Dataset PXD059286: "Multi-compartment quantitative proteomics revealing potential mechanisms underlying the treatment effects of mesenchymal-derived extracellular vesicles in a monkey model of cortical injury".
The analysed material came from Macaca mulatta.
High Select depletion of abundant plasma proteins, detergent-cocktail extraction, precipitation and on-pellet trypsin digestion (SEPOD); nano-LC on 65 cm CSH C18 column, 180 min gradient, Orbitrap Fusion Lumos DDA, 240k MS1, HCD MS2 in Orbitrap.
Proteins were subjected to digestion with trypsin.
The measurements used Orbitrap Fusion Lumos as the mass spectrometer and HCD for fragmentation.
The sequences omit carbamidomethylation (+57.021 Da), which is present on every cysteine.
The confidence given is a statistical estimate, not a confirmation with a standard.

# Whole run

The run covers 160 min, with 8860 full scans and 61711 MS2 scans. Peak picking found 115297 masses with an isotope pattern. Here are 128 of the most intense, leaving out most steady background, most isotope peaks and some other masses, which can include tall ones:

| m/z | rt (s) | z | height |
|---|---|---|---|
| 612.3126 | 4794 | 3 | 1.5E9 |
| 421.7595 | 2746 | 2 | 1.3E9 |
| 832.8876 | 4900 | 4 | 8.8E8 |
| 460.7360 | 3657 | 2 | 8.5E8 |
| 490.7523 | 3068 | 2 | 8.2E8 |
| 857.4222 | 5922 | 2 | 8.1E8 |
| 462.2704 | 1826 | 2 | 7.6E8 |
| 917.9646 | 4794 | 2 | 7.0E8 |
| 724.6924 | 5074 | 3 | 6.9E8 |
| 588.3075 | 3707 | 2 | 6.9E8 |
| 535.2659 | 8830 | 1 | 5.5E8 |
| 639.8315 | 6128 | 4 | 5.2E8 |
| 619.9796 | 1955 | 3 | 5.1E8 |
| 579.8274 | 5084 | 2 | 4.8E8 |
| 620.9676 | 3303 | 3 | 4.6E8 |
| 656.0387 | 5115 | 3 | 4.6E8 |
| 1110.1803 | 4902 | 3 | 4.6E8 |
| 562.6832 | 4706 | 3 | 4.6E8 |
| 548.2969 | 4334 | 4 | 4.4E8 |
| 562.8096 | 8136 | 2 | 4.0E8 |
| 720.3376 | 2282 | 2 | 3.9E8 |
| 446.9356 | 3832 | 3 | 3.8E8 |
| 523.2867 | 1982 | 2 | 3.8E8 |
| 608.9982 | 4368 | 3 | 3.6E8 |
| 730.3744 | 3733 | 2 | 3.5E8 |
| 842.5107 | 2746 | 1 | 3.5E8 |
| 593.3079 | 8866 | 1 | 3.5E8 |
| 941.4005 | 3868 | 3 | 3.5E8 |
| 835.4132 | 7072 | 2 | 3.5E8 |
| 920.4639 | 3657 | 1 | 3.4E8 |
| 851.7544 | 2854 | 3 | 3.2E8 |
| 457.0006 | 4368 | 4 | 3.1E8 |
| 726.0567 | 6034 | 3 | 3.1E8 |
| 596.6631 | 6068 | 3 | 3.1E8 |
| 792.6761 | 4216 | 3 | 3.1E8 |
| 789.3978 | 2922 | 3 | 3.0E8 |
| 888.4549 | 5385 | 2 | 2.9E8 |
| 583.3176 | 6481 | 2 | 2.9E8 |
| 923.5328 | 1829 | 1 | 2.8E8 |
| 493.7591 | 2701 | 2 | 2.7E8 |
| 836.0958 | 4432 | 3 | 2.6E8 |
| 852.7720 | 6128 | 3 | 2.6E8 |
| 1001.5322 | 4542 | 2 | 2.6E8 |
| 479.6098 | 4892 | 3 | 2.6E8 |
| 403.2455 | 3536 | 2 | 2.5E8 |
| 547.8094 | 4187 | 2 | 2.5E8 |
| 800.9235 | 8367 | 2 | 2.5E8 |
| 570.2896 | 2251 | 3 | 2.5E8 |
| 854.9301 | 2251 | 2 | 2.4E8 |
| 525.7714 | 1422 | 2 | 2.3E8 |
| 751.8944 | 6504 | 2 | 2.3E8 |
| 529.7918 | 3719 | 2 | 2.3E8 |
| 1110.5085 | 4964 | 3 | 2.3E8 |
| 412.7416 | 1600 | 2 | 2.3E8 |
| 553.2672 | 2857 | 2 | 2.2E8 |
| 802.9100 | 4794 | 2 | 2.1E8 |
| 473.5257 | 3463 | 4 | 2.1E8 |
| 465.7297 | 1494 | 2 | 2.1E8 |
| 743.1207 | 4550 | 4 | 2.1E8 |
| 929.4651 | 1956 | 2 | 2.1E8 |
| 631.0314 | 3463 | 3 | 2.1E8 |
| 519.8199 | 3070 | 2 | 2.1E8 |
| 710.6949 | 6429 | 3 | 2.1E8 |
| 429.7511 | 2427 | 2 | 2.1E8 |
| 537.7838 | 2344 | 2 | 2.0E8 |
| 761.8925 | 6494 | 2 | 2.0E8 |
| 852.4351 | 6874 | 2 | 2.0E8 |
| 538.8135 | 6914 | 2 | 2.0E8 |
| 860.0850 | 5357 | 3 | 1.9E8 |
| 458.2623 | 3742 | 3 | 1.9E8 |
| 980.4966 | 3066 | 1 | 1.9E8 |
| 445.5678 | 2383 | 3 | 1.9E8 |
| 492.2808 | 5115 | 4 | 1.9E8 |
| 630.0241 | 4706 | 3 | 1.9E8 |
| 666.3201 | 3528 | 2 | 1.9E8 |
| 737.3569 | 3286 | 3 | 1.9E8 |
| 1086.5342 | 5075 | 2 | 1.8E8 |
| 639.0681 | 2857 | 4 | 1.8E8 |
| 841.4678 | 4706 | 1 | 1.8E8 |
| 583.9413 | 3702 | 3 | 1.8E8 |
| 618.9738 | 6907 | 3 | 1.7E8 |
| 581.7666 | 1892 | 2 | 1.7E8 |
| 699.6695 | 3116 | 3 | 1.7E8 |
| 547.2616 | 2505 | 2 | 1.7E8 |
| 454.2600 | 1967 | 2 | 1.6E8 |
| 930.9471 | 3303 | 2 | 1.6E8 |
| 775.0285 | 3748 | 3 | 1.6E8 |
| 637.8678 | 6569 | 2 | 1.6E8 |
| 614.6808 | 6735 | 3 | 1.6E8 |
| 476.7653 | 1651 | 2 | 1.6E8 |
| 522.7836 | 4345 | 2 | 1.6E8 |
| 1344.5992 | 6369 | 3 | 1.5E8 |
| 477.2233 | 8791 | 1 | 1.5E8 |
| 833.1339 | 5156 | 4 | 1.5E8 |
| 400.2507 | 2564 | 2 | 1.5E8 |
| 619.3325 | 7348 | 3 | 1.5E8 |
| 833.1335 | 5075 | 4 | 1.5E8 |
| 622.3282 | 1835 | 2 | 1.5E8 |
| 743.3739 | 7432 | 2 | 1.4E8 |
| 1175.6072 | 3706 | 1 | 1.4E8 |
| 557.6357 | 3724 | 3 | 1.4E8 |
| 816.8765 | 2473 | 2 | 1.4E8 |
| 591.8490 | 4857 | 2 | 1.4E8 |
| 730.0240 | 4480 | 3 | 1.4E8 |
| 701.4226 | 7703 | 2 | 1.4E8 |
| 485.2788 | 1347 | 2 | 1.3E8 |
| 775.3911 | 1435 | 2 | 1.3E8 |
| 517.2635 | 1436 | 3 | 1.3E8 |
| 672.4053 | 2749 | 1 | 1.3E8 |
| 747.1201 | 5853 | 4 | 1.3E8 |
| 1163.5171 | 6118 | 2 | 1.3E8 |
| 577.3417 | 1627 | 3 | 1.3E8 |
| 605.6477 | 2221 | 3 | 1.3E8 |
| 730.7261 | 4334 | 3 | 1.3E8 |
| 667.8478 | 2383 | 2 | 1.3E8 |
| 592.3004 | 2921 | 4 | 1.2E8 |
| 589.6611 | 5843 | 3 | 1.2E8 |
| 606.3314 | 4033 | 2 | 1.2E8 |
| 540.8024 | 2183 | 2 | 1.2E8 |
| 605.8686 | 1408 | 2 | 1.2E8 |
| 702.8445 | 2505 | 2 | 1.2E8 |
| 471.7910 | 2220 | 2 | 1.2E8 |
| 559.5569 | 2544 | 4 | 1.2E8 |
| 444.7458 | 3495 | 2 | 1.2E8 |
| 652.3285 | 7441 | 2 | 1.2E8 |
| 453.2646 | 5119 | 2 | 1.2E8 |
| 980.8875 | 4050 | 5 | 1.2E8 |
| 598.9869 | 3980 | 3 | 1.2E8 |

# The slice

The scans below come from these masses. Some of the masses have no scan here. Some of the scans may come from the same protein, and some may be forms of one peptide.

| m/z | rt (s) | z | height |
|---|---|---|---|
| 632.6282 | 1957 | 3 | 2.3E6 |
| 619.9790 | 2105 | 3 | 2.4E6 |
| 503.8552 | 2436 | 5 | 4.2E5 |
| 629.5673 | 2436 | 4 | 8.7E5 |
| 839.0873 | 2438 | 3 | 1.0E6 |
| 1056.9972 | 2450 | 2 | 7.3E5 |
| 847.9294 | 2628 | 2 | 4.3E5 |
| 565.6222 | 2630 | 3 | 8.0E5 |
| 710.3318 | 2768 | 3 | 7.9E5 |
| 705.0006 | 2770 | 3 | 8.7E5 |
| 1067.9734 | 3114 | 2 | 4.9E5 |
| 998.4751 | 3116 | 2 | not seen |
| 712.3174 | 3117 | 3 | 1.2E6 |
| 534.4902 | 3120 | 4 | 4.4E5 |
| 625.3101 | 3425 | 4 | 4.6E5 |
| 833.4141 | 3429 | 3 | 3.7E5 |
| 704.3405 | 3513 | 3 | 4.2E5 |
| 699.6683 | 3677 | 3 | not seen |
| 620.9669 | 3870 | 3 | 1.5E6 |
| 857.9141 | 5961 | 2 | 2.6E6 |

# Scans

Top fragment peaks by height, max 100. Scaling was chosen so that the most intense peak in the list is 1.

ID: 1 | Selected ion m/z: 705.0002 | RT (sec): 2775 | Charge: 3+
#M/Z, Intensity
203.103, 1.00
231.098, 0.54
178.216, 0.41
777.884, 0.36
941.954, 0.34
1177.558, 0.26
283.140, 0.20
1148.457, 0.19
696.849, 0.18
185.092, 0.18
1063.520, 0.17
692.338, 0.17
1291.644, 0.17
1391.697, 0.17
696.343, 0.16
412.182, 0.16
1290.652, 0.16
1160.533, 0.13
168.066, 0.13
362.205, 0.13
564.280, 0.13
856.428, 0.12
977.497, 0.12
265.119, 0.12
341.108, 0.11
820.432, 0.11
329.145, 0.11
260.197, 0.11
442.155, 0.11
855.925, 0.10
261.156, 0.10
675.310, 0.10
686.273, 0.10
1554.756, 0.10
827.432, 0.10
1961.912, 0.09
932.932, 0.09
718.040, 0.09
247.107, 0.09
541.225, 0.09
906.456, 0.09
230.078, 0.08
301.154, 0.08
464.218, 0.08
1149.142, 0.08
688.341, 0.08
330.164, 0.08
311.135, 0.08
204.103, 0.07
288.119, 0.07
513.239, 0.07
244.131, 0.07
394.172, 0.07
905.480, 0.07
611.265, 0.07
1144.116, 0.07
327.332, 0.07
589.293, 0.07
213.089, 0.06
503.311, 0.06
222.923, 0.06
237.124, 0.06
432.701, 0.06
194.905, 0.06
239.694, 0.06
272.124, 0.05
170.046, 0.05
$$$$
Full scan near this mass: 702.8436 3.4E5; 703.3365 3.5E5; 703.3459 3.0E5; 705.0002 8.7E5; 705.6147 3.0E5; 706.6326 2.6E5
Call: TEGDGVYTLNNEKQW[+15.9949]TNK
Chance of being right: 90%
Protein: Haptoglobin (HP, H9Z8D4)
Fragment matches:
a2: 203.103
b2-H2O: 213.089
internal GDG: 230.078
b2: 231.098
internal YT-CO: 237.124
y2-NH3: 244.131
internal YT-H2O: 247.107
y2: 261.156
internal YT: 265.119
internal DGV: 272.124
b3: 288.119
internal GDGV: 329.145
y3: 362.205
b5-H2O: 442.155
b6-H2O: 541.225
y4: 564.280
y5-NH3: 675.310
y5: 692.338
y11^2+: 696.343
y11^2+ isotope: 696.849
y12^2+: 777.884
y6: 820.432
y14^2+: 855.925
y14^2+ isotope: 856.428
y16^2+: 941.954
y8: 1063.520
y9-NH3: 1160.533
y9: 1177.558
y10: 1290.652
y11: 1391.697
y12: 1554.756

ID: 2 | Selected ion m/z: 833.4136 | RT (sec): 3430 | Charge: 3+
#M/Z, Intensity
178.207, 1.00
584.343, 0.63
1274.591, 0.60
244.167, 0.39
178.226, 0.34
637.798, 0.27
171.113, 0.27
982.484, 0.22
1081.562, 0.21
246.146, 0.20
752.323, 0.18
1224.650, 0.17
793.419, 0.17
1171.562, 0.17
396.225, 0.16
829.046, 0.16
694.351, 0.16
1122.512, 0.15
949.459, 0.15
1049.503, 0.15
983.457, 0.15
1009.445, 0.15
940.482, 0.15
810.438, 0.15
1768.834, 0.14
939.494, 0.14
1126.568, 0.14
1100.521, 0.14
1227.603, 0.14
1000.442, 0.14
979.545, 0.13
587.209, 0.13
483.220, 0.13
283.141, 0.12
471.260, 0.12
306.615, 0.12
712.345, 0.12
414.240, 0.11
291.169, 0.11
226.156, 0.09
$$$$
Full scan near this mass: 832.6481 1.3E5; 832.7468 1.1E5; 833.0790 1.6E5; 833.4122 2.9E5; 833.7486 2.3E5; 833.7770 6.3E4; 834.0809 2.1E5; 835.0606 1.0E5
Call: QWTN[-17.0265]KAVGDKLPECEAVCGKPK
Chance of being right: 20%
Other contenders: Q[-17.0265]WTNKAVGDKLPECEAVCGKPK, probability 10%; another sequence or form, probability 70%
Protein: Haptoglobin (HP, H9Z8D4), if the peptide is right
Fragment matches, taking the likeliest candidate:
y2-H2O: 226.156
y2: 244.167
internal N[-17.0265]KAV: 396.225
internal GDKL: 414.240
b9-H2O^2+: 483.220
y11^2+: 637.798
y12^2+: 694.351
b6: 712.345
b9: 983.457
b11: 1224.650
y11: 1274.591

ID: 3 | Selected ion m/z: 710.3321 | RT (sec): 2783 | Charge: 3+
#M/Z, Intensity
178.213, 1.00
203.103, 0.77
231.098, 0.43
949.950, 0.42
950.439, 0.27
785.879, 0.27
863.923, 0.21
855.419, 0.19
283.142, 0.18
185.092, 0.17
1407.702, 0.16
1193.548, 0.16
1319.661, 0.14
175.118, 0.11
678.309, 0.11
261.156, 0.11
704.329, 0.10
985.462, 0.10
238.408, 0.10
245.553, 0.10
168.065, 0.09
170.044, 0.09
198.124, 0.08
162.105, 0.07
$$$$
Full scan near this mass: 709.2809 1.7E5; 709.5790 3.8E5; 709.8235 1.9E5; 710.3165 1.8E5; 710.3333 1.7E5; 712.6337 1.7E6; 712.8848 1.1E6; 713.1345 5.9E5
Call: TEGDGVYTLNNEKQW[+31.9898]TNK
Chance of being right: 35%
Other contenders: another sequence or form, probability 65%
Protein: Haptoglobin (HP, H9Z8D4), if the peptide is right
Fragment matches:
a2: 203.103
b2: 231.098
y2: 261.156
p-H2O^3+: 704.329
y12^2+: 785.879
y14-NH3^2+: 855.419
y14^2+: 863.923
y16^2+: 949.950
y9: 1193.548

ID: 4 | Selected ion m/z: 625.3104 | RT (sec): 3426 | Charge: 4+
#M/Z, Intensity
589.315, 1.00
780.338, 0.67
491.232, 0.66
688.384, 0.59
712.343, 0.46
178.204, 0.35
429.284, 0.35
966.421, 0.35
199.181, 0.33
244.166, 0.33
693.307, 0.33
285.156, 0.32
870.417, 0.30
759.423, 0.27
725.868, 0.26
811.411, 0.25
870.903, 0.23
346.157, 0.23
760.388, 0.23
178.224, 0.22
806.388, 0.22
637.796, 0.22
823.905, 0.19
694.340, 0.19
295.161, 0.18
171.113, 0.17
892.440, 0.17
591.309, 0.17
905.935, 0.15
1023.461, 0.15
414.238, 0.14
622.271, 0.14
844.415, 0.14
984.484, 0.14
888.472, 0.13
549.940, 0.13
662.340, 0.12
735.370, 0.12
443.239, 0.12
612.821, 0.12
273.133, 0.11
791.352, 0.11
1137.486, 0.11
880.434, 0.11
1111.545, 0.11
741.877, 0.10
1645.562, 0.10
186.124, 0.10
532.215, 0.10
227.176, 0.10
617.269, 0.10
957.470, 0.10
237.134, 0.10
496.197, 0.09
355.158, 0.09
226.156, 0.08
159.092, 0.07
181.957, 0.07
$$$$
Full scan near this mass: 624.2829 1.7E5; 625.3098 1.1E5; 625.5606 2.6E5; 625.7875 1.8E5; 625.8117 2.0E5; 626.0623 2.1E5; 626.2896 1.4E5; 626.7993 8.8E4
Call: [-17.0265]-QWTNKAVGDKLPECEAVCGKPK
Chance of being right: 99%
Protein: Haptoglobin (HP, H9Z8D4)
Fragment matches:
imm W: 159.092
internal GK: 186.124
y2-H2O: 226.156
y2: 244.166
y5^2+: 295.161
internal CGK: 346.157
internal GDKL: 414.238
y4: 429.284
y5: 589.315
b11^2+: 612.821
y11^2+: 637.796
y6: 688.384
y12^2+: 694.340
b6: 712.343
b13^2+: 725.868
y7: 759.423
b7: 811.411
y15^2+: 844.415
b15^2+: 870.417
y8: 888.472
b16^2+: 905.935
b9-NH3: 966.421
b10: 1111.545
Apparently also in the isolation window: LGNWSAMPSCK (2+), giving b2 171.113, b3 285.156, y4 491.232, y5 622.271, y6 693.307, y7 780.338, y10 1137.486

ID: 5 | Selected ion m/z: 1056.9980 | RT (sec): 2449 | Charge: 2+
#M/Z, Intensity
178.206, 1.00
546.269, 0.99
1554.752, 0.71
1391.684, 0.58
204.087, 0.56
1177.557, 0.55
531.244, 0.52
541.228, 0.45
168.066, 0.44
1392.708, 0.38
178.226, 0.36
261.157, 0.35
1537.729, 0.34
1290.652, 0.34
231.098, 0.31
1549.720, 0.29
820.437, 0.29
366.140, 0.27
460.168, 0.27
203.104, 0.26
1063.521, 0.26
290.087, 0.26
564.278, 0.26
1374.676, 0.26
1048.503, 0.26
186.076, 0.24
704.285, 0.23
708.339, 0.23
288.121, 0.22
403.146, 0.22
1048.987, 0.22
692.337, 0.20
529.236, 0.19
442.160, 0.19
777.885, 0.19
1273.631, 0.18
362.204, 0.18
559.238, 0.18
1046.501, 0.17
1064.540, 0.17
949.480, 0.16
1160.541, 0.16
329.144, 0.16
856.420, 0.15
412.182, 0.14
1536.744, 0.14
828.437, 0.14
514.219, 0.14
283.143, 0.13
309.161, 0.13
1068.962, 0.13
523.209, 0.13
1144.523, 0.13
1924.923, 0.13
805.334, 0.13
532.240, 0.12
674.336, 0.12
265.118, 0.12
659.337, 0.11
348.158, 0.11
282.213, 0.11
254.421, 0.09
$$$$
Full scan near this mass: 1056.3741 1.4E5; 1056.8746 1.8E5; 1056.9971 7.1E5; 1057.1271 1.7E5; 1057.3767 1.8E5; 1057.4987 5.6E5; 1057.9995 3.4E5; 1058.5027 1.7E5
Same neutral mass as scan 1, at another charge, but 5 min earlier. The peaks in common include that scan's y5, y6, y8, y9, y10, y11, y12 and y12^2+.
Call: TEGDGVYTLNNEKQW[+15.9949]TNK
Chance of being right: 90%
Protein: Haptoglobin (HP, H9Z8D4)
Fragment matches:
a2: 203.104
b2: 231.098
y2: 261.157
internal YT: 265.118
b3: 288.121
internal GDGV: 329.144
y3: 362.204
b4: 403.146
b5-H2O: 442.160
b5: 460.168
a6: 531.244
b6-H2O: 541.228
y4-H2O: 546.269
b6: 559.238
y4: 564.278
y5-H2O: 674.336
y5: 692.337
b7-H2O: 704.285
y12^2+: 777.885
b8-H2O: 805.334
y6: 820.437
y7: 949.480
y8-NH3: 1046.501
y8: 1063.521
y9-NH3: 1160.541
y9: 1177.557
y10-NH3: 1273.631
y10: 1290.652
y11-NH3: 1374.676
y11: 1391.684
y12-H2O: 1536.744
y12-NH3: 1537.729
b14: 1549.720
y12: 1554.752

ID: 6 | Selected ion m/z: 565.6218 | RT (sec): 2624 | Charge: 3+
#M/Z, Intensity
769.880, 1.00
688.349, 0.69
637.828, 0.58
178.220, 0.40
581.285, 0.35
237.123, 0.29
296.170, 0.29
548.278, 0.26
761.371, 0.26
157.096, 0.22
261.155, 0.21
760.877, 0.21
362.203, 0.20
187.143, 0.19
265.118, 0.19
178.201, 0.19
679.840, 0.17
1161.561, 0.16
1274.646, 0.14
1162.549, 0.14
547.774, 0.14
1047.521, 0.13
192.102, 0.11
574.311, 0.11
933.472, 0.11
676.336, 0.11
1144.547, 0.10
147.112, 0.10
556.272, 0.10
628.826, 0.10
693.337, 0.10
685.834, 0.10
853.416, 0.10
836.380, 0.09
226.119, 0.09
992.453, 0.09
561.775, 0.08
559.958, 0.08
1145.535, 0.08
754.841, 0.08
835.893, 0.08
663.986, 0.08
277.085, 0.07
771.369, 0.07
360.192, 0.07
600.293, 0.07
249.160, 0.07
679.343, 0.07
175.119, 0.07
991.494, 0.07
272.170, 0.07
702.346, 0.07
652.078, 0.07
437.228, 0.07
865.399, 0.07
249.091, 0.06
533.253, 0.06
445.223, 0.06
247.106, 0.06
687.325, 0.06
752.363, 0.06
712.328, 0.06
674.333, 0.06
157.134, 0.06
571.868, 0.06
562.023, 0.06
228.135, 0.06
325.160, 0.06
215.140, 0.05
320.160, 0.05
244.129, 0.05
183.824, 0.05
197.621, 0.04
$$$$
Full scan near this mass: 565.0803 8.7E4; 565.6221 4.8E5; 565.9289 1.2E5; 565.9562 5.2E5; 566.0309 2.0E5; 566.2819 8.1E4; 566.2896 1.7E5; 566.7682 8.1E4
Call: GVYTLNNEKQWTNK
Chance of being right: 99%
Protein: Haptoglobin (HP, H9Z8D4)
Fragment matches:
y1: 147.112
b2: 157.096
internal TL-CO: 187.143
internal TL: 215.140
internal LN: 228.135
internal YT-CO: 237.123
y2-NH3: 244.129
internal YT-H2O: 247.106
y2: 261.155
internal YT: 265.118
b3: 320.160
y3: 362.203
y4: 548.278
y9^2+: 581.285
y10-H2O^2+: 628.826
y10^2+: 637.828
y5: 676.336
y11-H2O^2+: 679.343
y11-NH3^2+: 679.840
y11^2+: 688.349
y12-H2O^2+: 760.877
y12-NH3^2+: 761.371
y12^2+: 769.880
y7: 933.472
y8: 1047.521
y9-NH3: 1144.547
y9: 1161.561
y10: 1274.646

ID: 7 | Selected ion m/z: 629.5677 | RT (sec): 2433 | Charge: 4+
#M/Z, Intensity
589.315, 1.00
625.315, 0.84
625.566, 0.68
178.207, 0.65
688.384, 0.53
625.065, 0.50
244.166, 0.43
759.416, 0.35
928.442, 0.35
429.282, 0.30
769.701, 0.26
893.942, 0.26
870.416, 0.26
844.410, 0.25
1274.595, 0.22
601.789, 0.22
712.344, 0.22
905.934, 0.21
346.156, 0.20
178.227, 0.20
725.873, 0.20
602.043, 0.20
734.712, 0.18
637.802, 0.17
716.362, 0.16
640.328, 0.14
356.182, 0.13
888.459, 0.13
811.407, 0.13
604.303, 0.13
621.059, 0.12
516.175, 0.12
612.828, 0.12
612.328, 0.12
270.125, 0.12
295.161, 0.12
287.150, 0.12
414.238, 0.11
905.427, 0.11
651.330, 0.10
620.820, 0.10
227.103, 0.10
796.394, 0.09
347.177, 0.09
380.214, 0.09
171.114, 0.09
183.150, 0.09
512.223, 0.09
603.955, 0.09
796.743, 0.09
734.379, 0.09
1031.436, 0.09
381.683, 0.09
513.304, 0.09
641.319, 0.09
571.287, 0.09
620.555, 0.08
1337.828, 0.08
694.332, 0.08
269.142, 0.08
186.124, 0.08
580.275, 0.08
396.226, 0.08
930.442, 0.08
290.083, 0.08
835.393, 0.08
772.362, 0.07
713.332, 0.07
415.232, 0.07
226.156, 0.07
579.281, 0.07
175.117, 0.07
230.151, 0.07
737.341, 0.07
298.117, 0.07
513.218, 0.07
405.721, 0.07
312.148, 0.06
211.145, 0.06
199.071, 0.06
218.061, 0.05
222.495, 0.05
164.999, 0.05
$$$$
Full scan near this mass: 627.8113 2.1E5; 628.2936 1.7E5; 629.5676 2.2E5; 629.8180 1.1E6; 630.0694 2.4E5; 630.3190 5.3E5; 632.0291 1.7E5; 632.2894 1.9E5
Compared with scan 4, the neutral mass is about 17.03 Da heavier. Recurring here: scan 4's y5, y5^2+, y6, y7, y8, y11^2+, y12^2+ and y15^2+. Moved by the same mass, divided by the ion's charge: scan 4's b13^2+ to 734.379.
Call: QWTNKAVGDKLPECEAVCGKPK
Chance of being right: 99%
Protein: Haptoglobin (HP, H9Z8D4)
Fragment matches:
internal AV: 171.114
internal LP-CO: 183.150
internal GK: 186.124
internal LP: 211.145
internal CG: 218.061
y2-H2O: 226.156
internal PE: 227.103
y2: 244.166
a2: 287.150
internal EC: 290.083
y5^2+: 295.161
b2-NH3: 298.117
internal CGK: 346.156
b6-H2O^2+: 356.182
y7^2+: 380.214
b7-H2O^2+: 405.721
internal GDKL: 414.238
internal TNKA: 415.232
y4: 429.282
b4-H2O: 512.223
b4-NH3: 513.218
internal PECE: 516.175
y10-H2O^2+: 580.275
y5: 589.315
b11-H2O^2+: 612.328
b11-NH3^2+: 612.828
p-H2O^4+: 625.065
p-NH3^4+: 625.315
p-NH3^4+ isotope: 625.566
y11^2+: 637.802
b5-H2O: 640.328
y6: 688.384
y12^2+: 694.332
b6-NH3: 712.344
b13-NH3^2+: 725.873
b13^2+: 734.379
y7: 759.416
y21^3+: 796.394
b7-NH3: 811.407
y15-H2O^2+: 835.393
y15^2+: 844.410
b15-NH3^2+: 870.416
y8: 888.459
y16^2+: 893.942
b16-H2O^2+: 905.427
b16-NH3^2+: 905.934
y11: 1274.595

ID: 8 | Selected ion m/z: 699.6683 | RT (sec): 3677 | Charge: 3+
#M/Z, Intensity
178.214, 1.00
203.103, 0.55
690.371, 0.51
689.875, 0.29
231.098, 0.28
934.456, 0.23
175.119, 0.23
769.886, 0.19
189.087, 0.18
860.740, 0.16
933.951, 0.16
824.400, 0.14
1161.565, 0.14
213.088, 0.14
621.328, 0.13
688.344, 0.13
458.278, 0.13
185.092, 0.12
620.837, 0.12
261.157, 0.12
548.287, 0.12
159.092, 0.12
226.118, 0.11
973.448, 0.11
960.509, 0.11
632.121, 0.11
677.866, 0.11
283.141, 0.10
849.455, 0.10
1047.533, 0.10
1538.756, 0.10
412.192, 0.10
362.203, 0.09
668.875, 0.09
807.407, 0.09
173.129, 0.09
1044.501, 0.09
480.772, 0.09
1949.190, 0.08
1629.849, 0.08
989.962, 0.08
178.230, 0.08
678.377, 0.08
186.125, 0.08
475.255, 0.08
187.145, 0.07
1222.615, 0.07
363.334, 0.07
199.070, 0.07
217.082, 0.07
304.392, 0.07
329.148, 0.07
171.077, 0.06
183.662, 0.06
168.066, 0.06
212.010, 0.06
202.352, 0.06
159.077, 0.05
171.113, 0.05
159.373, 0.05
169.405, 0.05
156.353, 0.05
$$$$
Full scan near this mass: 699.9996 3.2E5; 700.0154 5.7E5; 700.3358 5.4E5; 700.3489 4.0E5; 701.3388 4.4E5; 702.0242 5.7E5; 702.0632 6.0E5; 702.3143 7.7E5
Relative to scan 1, this peptide measures about 16.00 Da lighter. Shared peaks include that scan's b2, y2 and y3. Moved by the same mass, divided by the ion's charge: scan 1's y4 to 548.287, y8 to 1047.533, y9 to 1161.565, y11^2+ to 688.344, y12 to 1538.756.
Call: TEGDGVYTLNNEKQWTNK
Chance of being right: 90%
Protein: Haptoglobin (HP, H9Z8D4)
Fragment matches:
imm W: 159.092
a2: 203.103
b2-H2O: 213.088
b2: 231.098
y2: 261.157
internal GDGV: 329.148
y3: 362.203
y4: 548.287
y11^2+: 688.344
y12^2+: 769.886
y16^2+: 933.951
y16^2+ isotope: 934.456
y17-NH3^2+: 989.962
y8: 1047.533
y9: 1161.565
y12: 1538.756

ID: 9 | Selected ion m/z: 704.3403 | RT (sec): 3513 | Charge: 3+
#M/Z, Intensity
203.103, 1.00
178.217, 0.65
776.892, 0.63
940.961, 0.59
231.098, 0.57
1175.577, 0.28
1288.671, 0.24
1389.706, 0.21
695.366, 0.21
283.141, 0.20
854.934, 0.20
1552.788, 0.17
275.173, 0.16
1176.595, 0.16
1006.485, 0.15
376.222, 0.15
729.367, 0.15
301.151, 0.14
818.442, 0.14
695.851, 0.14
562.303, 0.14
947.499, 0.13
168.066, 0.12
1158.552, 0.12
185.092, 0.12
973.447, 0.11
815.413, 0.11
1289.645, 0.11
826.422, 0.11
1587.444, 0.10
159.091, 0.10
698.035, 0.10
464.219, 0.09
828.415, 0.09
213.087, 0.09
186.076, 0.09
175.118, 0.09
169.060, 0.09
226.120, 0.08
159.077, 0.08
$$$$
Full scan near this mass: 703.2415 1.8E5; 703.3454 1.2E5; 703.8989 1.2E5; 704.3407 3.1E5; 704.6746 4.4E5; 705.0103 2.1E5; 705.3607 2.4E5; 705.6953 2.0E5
Call: no peptide assigned

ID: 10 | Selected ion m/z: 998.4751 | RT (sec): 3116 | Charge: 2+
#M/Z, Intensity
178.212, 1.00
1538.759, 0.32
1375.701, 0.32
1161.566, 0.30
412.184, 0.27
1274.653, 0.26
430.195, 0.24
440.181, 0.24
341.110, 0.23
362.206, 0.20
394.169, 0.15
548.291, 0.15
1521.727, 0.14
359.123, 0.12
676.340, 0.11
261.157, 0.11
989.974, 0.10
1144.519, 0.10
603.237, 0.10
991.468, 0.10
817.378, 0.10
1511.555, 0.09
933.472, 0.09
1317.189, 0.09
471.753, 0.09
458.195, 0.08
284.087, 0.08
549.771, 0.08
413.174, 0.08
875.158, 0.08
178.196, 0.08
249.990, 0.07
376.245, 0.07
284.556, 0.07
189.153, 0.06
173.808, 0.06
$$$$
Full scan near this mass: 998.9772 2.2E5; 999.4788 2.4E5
Compared with scan 8, the neutral mass is about 101.05 Da lighter. The peaks in common include scan 8's y2, y3, y4, y9 and y12.
Call: EGDGVYTLNNEKQWTNK
Chance of being right: 99%
Protein: Haptoglobin (HP, H9Z8D4)
Fragment matches:
y2: 261.157
b3-H2O: 284.087
b4-H2O: 341.110
b4: 359.123
y3: 362.206
a5: 430.195
b5-H2O: 440.181
b5: 458.195
y4: 548.291
b6-H2O: 603.237
y5: 676.340
b8-H2O: 817.378
y7: 933.472
p-NH3^2+: 989.974
y9-NH3: 1144.519
y9: 1161.566
y10: 1274.653
y11: 1375.701
y12-NH3: 1521.727
y12: 1538.759

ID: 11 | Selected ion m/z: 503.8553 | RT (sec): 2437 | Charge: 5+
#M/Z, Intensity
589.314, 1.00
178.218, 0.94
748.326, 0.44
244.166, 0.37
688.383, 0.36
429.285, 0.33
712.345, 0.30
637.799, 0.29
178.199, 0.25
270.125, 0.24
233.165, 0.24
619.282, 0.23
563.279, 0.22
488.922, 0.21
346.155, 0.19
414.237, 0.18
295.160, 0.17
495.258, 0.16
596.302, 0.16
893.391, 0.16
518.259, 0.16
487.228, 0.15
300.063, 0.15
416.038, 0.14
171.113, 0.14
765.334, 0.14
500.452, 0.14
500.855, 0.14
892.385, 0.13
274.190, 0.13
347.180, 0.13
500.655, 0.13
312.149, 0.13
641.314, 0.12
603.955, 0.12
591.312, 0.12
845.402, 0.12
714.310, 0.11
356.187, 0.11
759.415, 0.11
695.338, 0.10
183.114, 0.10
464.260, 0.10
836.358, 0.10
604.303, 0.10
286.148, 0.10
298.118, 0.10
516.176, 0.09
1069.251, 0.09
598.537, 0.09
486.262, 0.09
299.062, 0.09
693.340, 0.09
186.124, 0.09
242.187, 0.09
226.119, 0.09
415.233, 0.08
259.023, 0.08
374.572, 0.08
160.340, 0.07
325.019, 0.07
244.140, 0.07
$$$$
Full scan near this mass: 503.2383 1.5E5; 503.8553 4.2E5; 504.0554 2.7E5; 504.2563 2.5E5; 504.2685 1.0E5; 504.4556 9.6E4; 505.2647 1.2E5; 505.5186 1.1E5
Same neutral mass as scan 7, in a different charge state and at about the same time. The peaks in common include scan 7's y2, y4, y5, y5^2+, y6, y7 and y11^2+.
Call: QWTNKAVGDKLPECEAVCGKPK
Chance of being right: 90%
Protein: Haptoglobin (HP, H9Z8D4)
Fragment matches:
y2: 244.166
y5^2+: 295.160
b2-NH3: 298.118
internal CGK: 346.155
b6-H2O^2+: 356.187
internal GDKL: 414.237
internal TNKA: 415.233
y4: 429.285
p-NH3^5+: 500.452
p-NH3^5+ isotope: 500.655
p-NH3^5+ 2nd isotope: 500.855
internal PECE: 516.176
y15^3+: 563.279
y5: 589.314
y16^3+: 596.302
y11^2+: 637.799
y6: 688.383
b6-NH3: 712.345
y7: 759.415

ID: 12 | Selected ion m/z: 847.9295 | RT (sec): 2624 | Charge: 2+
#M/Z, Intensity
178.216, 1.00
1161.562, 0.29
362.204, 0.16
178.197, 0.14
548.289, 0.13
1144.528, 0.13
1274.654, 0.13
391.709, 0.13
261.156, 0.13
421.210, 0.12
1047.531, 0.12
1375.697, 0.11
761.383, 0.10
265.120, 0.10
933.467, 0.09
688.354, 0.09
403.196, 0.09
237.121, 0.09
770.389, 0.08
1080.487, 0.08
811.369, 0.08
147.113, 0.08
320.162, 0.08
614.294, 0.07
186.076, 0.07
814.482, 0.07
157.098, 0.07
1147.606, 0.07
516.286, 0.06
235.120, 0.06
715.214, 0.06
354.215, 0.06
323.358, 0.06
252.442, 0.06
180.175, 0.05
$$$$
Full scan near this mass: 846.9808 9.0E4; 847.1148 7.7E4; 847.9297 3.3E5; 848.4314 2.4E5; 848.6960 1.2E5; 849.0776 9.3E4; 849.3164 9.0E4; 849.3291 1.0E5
The same neutral mass as scan 6, at another charge and at about the same time. Recurring here: scan 6's y1, y2, y3, y4, y8, y9, y10 and y11^2+.
Call: GVYTLNNEKQWTNK
Chance of being right: 99%
Protein: Haptoglobin (HP, H9Z8D4)
Fragment matches:
y1: 147.113
b2: 157.098
y2: 261.156
internal YT: 265.120
b3: 320.162
y3: 362.204
b4-H2O: 403.196
b4: 421.210
b5-H2O: 516.286
y4: 548.289
y11^2+: 688.354
y8: 1047.531
y9: 1161.562
y10: 1274.654
y11: 1375.697

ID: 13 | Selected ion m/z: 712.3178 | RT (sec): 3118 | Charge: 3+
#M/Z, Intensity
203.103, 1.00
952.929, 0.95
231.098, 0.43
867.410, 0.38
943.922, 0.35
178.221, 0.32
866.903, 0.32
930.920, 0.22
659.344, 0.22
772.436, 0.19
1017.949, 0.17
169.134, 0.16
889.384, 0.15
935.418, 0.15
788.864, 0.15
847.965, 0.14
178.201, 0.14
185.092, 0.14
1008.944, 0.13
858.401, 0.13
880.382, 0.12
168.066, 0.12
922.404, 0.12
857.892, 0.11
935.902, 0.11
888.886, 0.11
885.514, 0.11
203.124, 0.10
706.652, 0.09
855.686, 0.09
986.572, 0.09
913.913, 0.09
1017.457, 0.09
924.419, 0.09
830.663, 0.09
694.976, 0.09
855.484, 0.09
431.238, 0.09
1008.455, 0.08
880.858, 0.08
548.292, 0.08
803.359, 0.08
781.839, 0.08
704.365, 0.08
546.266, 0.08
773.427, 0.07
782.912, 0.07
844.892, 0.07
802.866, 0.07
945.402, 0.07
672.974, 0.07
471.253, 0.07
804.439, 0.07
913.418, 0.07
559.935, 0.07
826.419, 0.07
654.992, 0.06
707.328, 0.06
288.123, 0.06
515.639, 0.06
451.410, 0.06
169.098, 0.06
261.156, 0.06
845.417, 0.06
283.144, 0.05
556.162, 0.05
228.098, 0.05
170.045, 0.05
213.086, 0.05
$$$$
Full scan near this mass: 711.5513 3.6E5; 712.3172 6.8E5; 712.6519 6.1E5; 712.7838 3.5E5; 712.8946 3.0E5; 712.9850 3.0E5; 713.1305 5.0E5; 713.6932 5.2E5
Compared with scan 8, the neutral mass is about 37.95 Da heavier. Shared peaks include scan 8's b2, y2 and y4. Moved by the same mass, divided by the ion's charge: that scan's y11^2+ to 707.328, y12^2+ to 788.864, y16^2+ to 952.929.
Call: TEGDGVYTLNNEKQWTNK with a calcium ion in place of two protons (+37.947 Da) (unlocalised)
Chance of being right: 90%
Protein: Haptoglobin (HP, H9Z8D4)
Fragment matches:
a2: 203.103
b2-H2O: 213.086
b2: 231.098
y2: 261.156
b3: 288.123
y4: 548.292
p-NH3^3+: 706.652
y11^2+: 707.328
y12^2+: 788.864
y6: 804.439
y14-H2O^2+: 857.892
y14-NH3^2+: 858.401
y14^2+: 866.903
y14^2+ isotope: 867.410
y15^2+: 924.419
y16-H2O^2+: 943.922
y16^2+: 952.929
y17-H2O^2+: 1008.455
y17-NH3^2+: 1008.944
y17^2+: 1017.457

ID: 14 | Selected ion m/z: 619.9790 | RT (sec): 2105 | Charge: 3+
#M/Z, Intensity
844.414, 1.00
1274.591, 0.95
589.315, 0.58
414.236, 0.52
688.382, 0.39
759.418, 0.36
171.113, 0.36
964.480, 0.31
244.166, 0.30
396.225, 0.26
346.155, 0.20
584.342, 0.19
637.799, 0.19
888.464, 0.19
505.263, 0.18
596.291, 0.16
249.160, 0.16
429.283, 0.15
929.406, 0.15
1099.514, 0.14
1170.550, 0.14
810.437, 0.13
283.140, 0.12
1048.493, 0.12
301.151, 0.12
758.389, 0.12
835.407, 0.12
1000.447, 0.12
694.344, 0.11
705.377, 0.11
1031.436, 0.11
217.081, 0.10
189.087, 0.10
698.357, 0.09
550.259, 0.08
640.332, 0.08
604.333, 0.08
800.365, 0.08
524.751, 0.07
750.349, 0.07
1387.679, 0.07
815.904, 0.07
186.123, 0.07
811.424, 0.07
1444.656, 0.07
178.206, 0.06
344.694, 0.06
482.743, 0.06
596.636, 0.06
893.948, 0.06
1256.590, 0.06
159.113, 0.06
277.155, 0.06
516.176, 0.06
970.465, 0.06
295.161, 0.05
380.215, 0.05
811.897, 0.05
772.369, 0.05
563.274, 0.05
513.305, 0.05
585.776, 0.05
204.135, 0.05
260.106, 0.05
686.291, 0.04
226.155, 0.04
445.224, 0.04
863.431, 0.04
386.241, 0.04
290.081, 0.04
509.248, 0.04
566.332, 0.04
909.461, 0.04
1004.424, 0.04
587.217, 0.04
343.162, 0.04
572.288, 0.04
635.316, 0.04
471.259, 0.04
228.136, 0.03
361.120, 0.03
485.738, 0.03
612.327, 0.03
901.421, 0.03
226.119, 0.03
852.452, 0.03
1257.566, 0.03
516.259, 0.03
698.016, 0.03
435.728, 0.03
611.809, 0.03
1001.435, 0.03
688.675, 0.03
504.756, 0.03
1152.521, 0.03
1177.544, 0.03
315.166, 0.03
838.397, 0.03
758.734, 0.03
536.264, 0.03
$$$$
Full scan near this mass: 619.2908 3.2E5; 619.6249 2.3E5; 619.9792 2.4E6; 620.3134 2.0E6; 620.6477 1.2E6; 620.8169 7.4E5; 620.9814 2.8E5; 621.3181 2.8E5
Compared with scan 11, the neutral mass is about 657.32 Da lighter. Shared peaks include scan 11's y2, y4, y5, y5^2+, y6, y7, y11^2+ and y15^3+.
Call: AVGDKLPECEAVCGKPK
Chance of being right: 99%
Protein: Haptoglobin (HP, H9Z8D4)
Fragment matches:
b2: 171.113
internal GK: 186.123
y2-H2O: 226.155
b3: 228.136
y2: 244.166
internal VC: 260.106
internal EC: 290.081
y5^2+: 295.161
internal GDK: 301.151
a4: 315.166
b4: 343.162
y6^2+: 344.694
internal CGK: 346.155
internal CEA: 361.120
y7^2+: 380.215
internal GDKL: 414.236
y4: 429.283
y8-H2O^2+: 435.728
internal VCGK: 445.224
b5: 471.259
b9^2+: 485.738
internal PECE: 516.176
y9^2+: 524.751
b10^2+: 550.259
y15^3+: 563.274
b6-H2O: 566.332
y5-NH3: 572.288
b6: 584.342
b11^2+: 585.776
internal PECEA: 587.217
y5: 589.315
b12^2+: 635.316
y11^2+: 637.799
y6: 688.382
y12^2+: 694.344
y13^2+: 758.389
y7: 759.418
b8: 810.437
y14^2+: 815.904
y15-H2O^2+: 835.407
y15^2+: 844.414
y8: 888.464
y16^2+: 893.948
b9: 970.465
y9: 1048.493
b10: 1099.514
b11: 1170.550
y10: 1177.544
y11-H2O: 1256.590
y11-NH3: 1257.566
y11: 1274.591
y12: 1387.679

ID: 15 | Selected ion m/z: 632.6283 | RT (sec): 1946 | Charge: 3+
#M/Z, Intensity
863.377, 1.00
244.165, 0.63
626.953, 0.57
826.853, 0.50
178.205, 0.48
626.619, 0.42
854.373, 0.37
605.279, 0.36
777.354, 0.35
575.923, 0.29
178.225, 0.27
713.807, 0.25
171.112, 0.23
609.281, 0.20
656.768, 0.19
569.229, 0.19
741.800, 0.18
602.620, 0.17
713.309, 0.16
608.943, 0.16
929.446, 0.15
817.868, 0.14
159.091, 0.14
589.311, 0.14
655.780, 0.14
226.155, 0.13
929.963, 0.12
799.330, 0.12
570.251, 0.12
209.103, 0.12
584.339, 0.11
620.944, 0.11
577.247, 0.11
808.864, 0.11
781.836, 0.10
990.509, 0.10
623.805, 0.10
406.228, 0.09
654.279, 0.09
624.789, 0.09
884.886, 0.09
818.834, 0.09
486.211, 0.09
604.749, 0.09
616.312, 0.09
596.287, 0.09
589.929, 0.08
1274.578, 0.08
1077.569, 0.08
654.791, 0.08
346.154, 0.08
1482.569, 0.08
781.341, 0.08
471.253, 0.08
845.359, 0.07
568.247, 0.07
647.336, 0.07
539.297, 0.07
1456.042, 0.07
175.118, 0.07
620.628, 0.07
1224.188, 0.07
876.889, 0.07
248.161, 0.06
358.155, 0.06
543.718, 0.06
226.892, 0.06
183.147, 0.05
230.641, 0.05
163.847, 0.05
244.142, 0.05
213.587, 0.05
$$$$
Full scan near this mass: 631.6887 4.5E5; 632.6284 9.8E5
Relative to scan 14, this peptide measures about 37.95 Da heavier. The peaks in common include that scan's b2, b5, b6, y2 and y5. Moved by the same mass, divided by the ion's charge: scan 14's b10^2+ to 569.229, b11^2+ to 604.749, b12^2+ to 654.279, y9^2+ to 543.718, y11^2+ to 656.768.
Call: AVGDKLPECEAVCGKPK, carrying a calcium ion in place of two protons (+37.947 Da) at an undetermined site
Chance of being right: 90%
Protein: Haptoglobin (HP, H9Z8D4)
Fragment matches:
b2: 171.112
y2-H2O: 226.155
y2: 244.165
internal CGK: 346.154
b5: 471.253
y9^2+: 543.718
b10^2+: 569.229
y15^3+: 575.923
b6: 584.339
y5: 589.311
b11^2+: 604.749
y16^3+: 608.943
y16^3+ isotope: 609.281
p-H2O^3+: 626.619
p-NH3^3+: 626.953
b12^2+: 654.279
y11^2+: 656.768
y12^2+: 713.309
y12^2+ isotope: 713.807
y13^2+: 777.354
b15^2+: 826.853
y15-H2O^2+: 854.373
y15^2+: 863.377

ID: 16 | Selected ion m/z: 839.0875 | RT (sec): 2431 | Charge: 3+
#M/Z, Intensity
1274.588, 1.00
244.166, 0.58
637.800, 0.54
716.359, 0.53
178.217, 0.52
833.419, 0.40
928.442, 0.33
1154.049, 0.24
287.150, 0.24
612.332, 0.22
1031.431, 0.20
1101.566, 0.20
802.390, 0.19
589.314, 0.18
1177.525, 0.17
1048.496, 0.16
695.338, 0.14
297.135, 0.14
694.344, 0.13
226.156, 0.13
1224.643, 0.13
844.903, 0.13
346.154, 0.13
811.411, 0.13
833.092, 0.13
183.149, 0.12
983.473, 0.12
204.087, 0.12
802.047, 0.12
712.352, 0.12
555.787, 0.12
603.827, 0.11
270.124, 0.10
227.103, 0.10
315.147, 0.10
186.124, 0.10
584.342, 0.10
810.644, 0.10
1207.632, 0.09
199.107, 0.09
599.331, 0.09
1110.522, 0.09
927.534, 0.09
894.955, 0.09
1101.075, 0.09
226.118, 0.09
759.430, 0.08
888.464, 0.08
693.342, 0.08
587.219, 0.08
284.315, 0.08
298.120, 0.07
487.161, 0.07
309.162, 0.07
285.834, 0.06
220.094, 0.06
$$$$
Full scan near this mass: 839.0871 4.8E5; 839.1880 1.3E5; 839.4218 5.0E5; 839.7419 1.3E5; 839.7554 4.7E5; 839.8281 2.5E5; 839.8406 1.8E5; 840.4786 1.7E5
The same neutral mass as scan 11, at another charge and at about the same time. Recurring here: that scan's y2, y5, y7 and y11^2+.
Call: QWTNKAVGDKLPECEAVCGKPK
Chance of being right: 90%
Protein: Haptoglobin (HP, H9Z8D4)
Fragment matches:
internal GK: 186.124
internal PE-CO: 199.107
y2-H2O: 226.156
internal PE: 227.103
y2: 244.166
a2: 287.150
b2-H2O: 297.135
b2-NH3: 298.120
b2: 315.147
internal CGK: 346.154
b10-H2O^2+: 555.787
internal PECEA: 587.219
y5: 589.314
b11-H2O^2+: 612.332
y11^2+: 637.800
y12^2+: 694.344
b6-NH3: 712.352
y7: 759.430
b7-NH3: 811.411
p-H2O^3+: 833.092
p-NH3^3+: 833.419
y8: 888.464
b9-NH3: 983.473
y9: 1048.496
y20^2+: 1101.075
y10: 1177.525
b11-NH3: 1224.643
y11: 1274.588

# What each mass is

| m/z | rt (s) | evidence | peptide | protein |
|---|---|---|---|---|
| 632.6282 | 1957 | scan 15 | AVGDKLPECEAVCGKPK, carrying a calcium ion in place of two protons (+37.947 Da) at an undetermined site | Haptoglobin (H9Z8D4) |
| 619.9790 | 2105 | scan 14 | AVGDKLPECEAVCGKPK | Haptoglobin (H9Z8D4) |
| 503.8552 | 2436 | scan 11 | QWTNKAVGDKLPECEAVCGKPK | Haptoglobin (H9Z8D4) |
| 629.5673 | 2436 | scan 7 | QWTNKAVGDKLPECEAVCGKPK | Haptoglobin (H9Z8D4) |
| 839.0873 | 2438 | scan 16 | QWTNKAVGDKLPECEAVCGKPK | Haptoglobin (H9Z8D4) |
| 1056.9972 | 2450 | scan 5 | TEGDGVYTLNNEKQW[+15.9949]TNK | Haptoglobin (H9Z8D4) |
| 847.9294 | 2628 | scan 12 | GVYTLNNEKQWTNK | Haptoglobin (H9Z8D4) |
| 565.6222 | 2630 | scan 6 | GVYTLNNEKQWTNK | Haptoglobin (H9Z8D4) |
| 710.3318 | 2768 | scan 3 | TEGDGVYTLNNEKQW[+31.9898]TNK (only a guess) | Haptoglobin (H9Z8D4), if the peptide is right |
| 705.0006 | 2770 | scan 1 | TEGDGVYTLNNEKQW[+15.9949]TNK | Haptoglobin (H9Z8D4) |
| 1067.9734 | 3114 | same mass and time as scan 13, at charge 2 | TEGDGVYTLNNEKQWTNK with a calcium ion in place of two protons (+37.947 Da) (unlocalised) | Haptoglobin (H9Z8D4) |
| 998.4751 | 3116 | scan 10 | EGDGVYTLNNEKQWTNK | Haptoglobin (H9Z8D4) |
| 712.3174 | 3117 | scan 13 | TEGDGVYTLNNEKQWTNK plus a calcium ion in place of two protons (+37.947 Da), site not determined | Haptoglobin (H9Z8D4) |
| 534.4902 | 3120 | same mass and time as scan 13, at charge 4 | TEGDGVYTLNNEKQWTNK and a calcium ion in place of two protons (+37.947 Da), position not fixed by the fragments | Haptoglobin (H9Z8D4) |
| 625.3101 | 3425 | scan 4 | [-17.0265]-QWTNKAVGDKLPECEAVCGKPK | Haptoglobin (H9Z8D4) |
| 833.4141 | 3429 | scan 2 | QWTN[-17.0265]KAVGDKLPECEAVCGKPK (only a guess) | Haptoglobin (H9Z8D4), if the peptide is right |
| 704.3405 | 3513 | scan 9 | unknown | - |
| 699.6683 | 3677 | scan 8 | TEGDGVYTLNNEKQWTNK | Haptoglobin (H9Z8D4) |
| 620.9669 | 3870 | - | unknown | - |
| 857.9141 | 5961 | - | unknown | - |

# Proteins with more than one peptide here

- Scans 1, 4, 5, 6, 7, 8, 10, 11, 12, 13, 14, 15 and 16: 5 peptides of Haptoglobin (HP, H9Z8D4). These scans cover residues 60-94 of its 347 residues. Scans 2 and 3 may belong here too.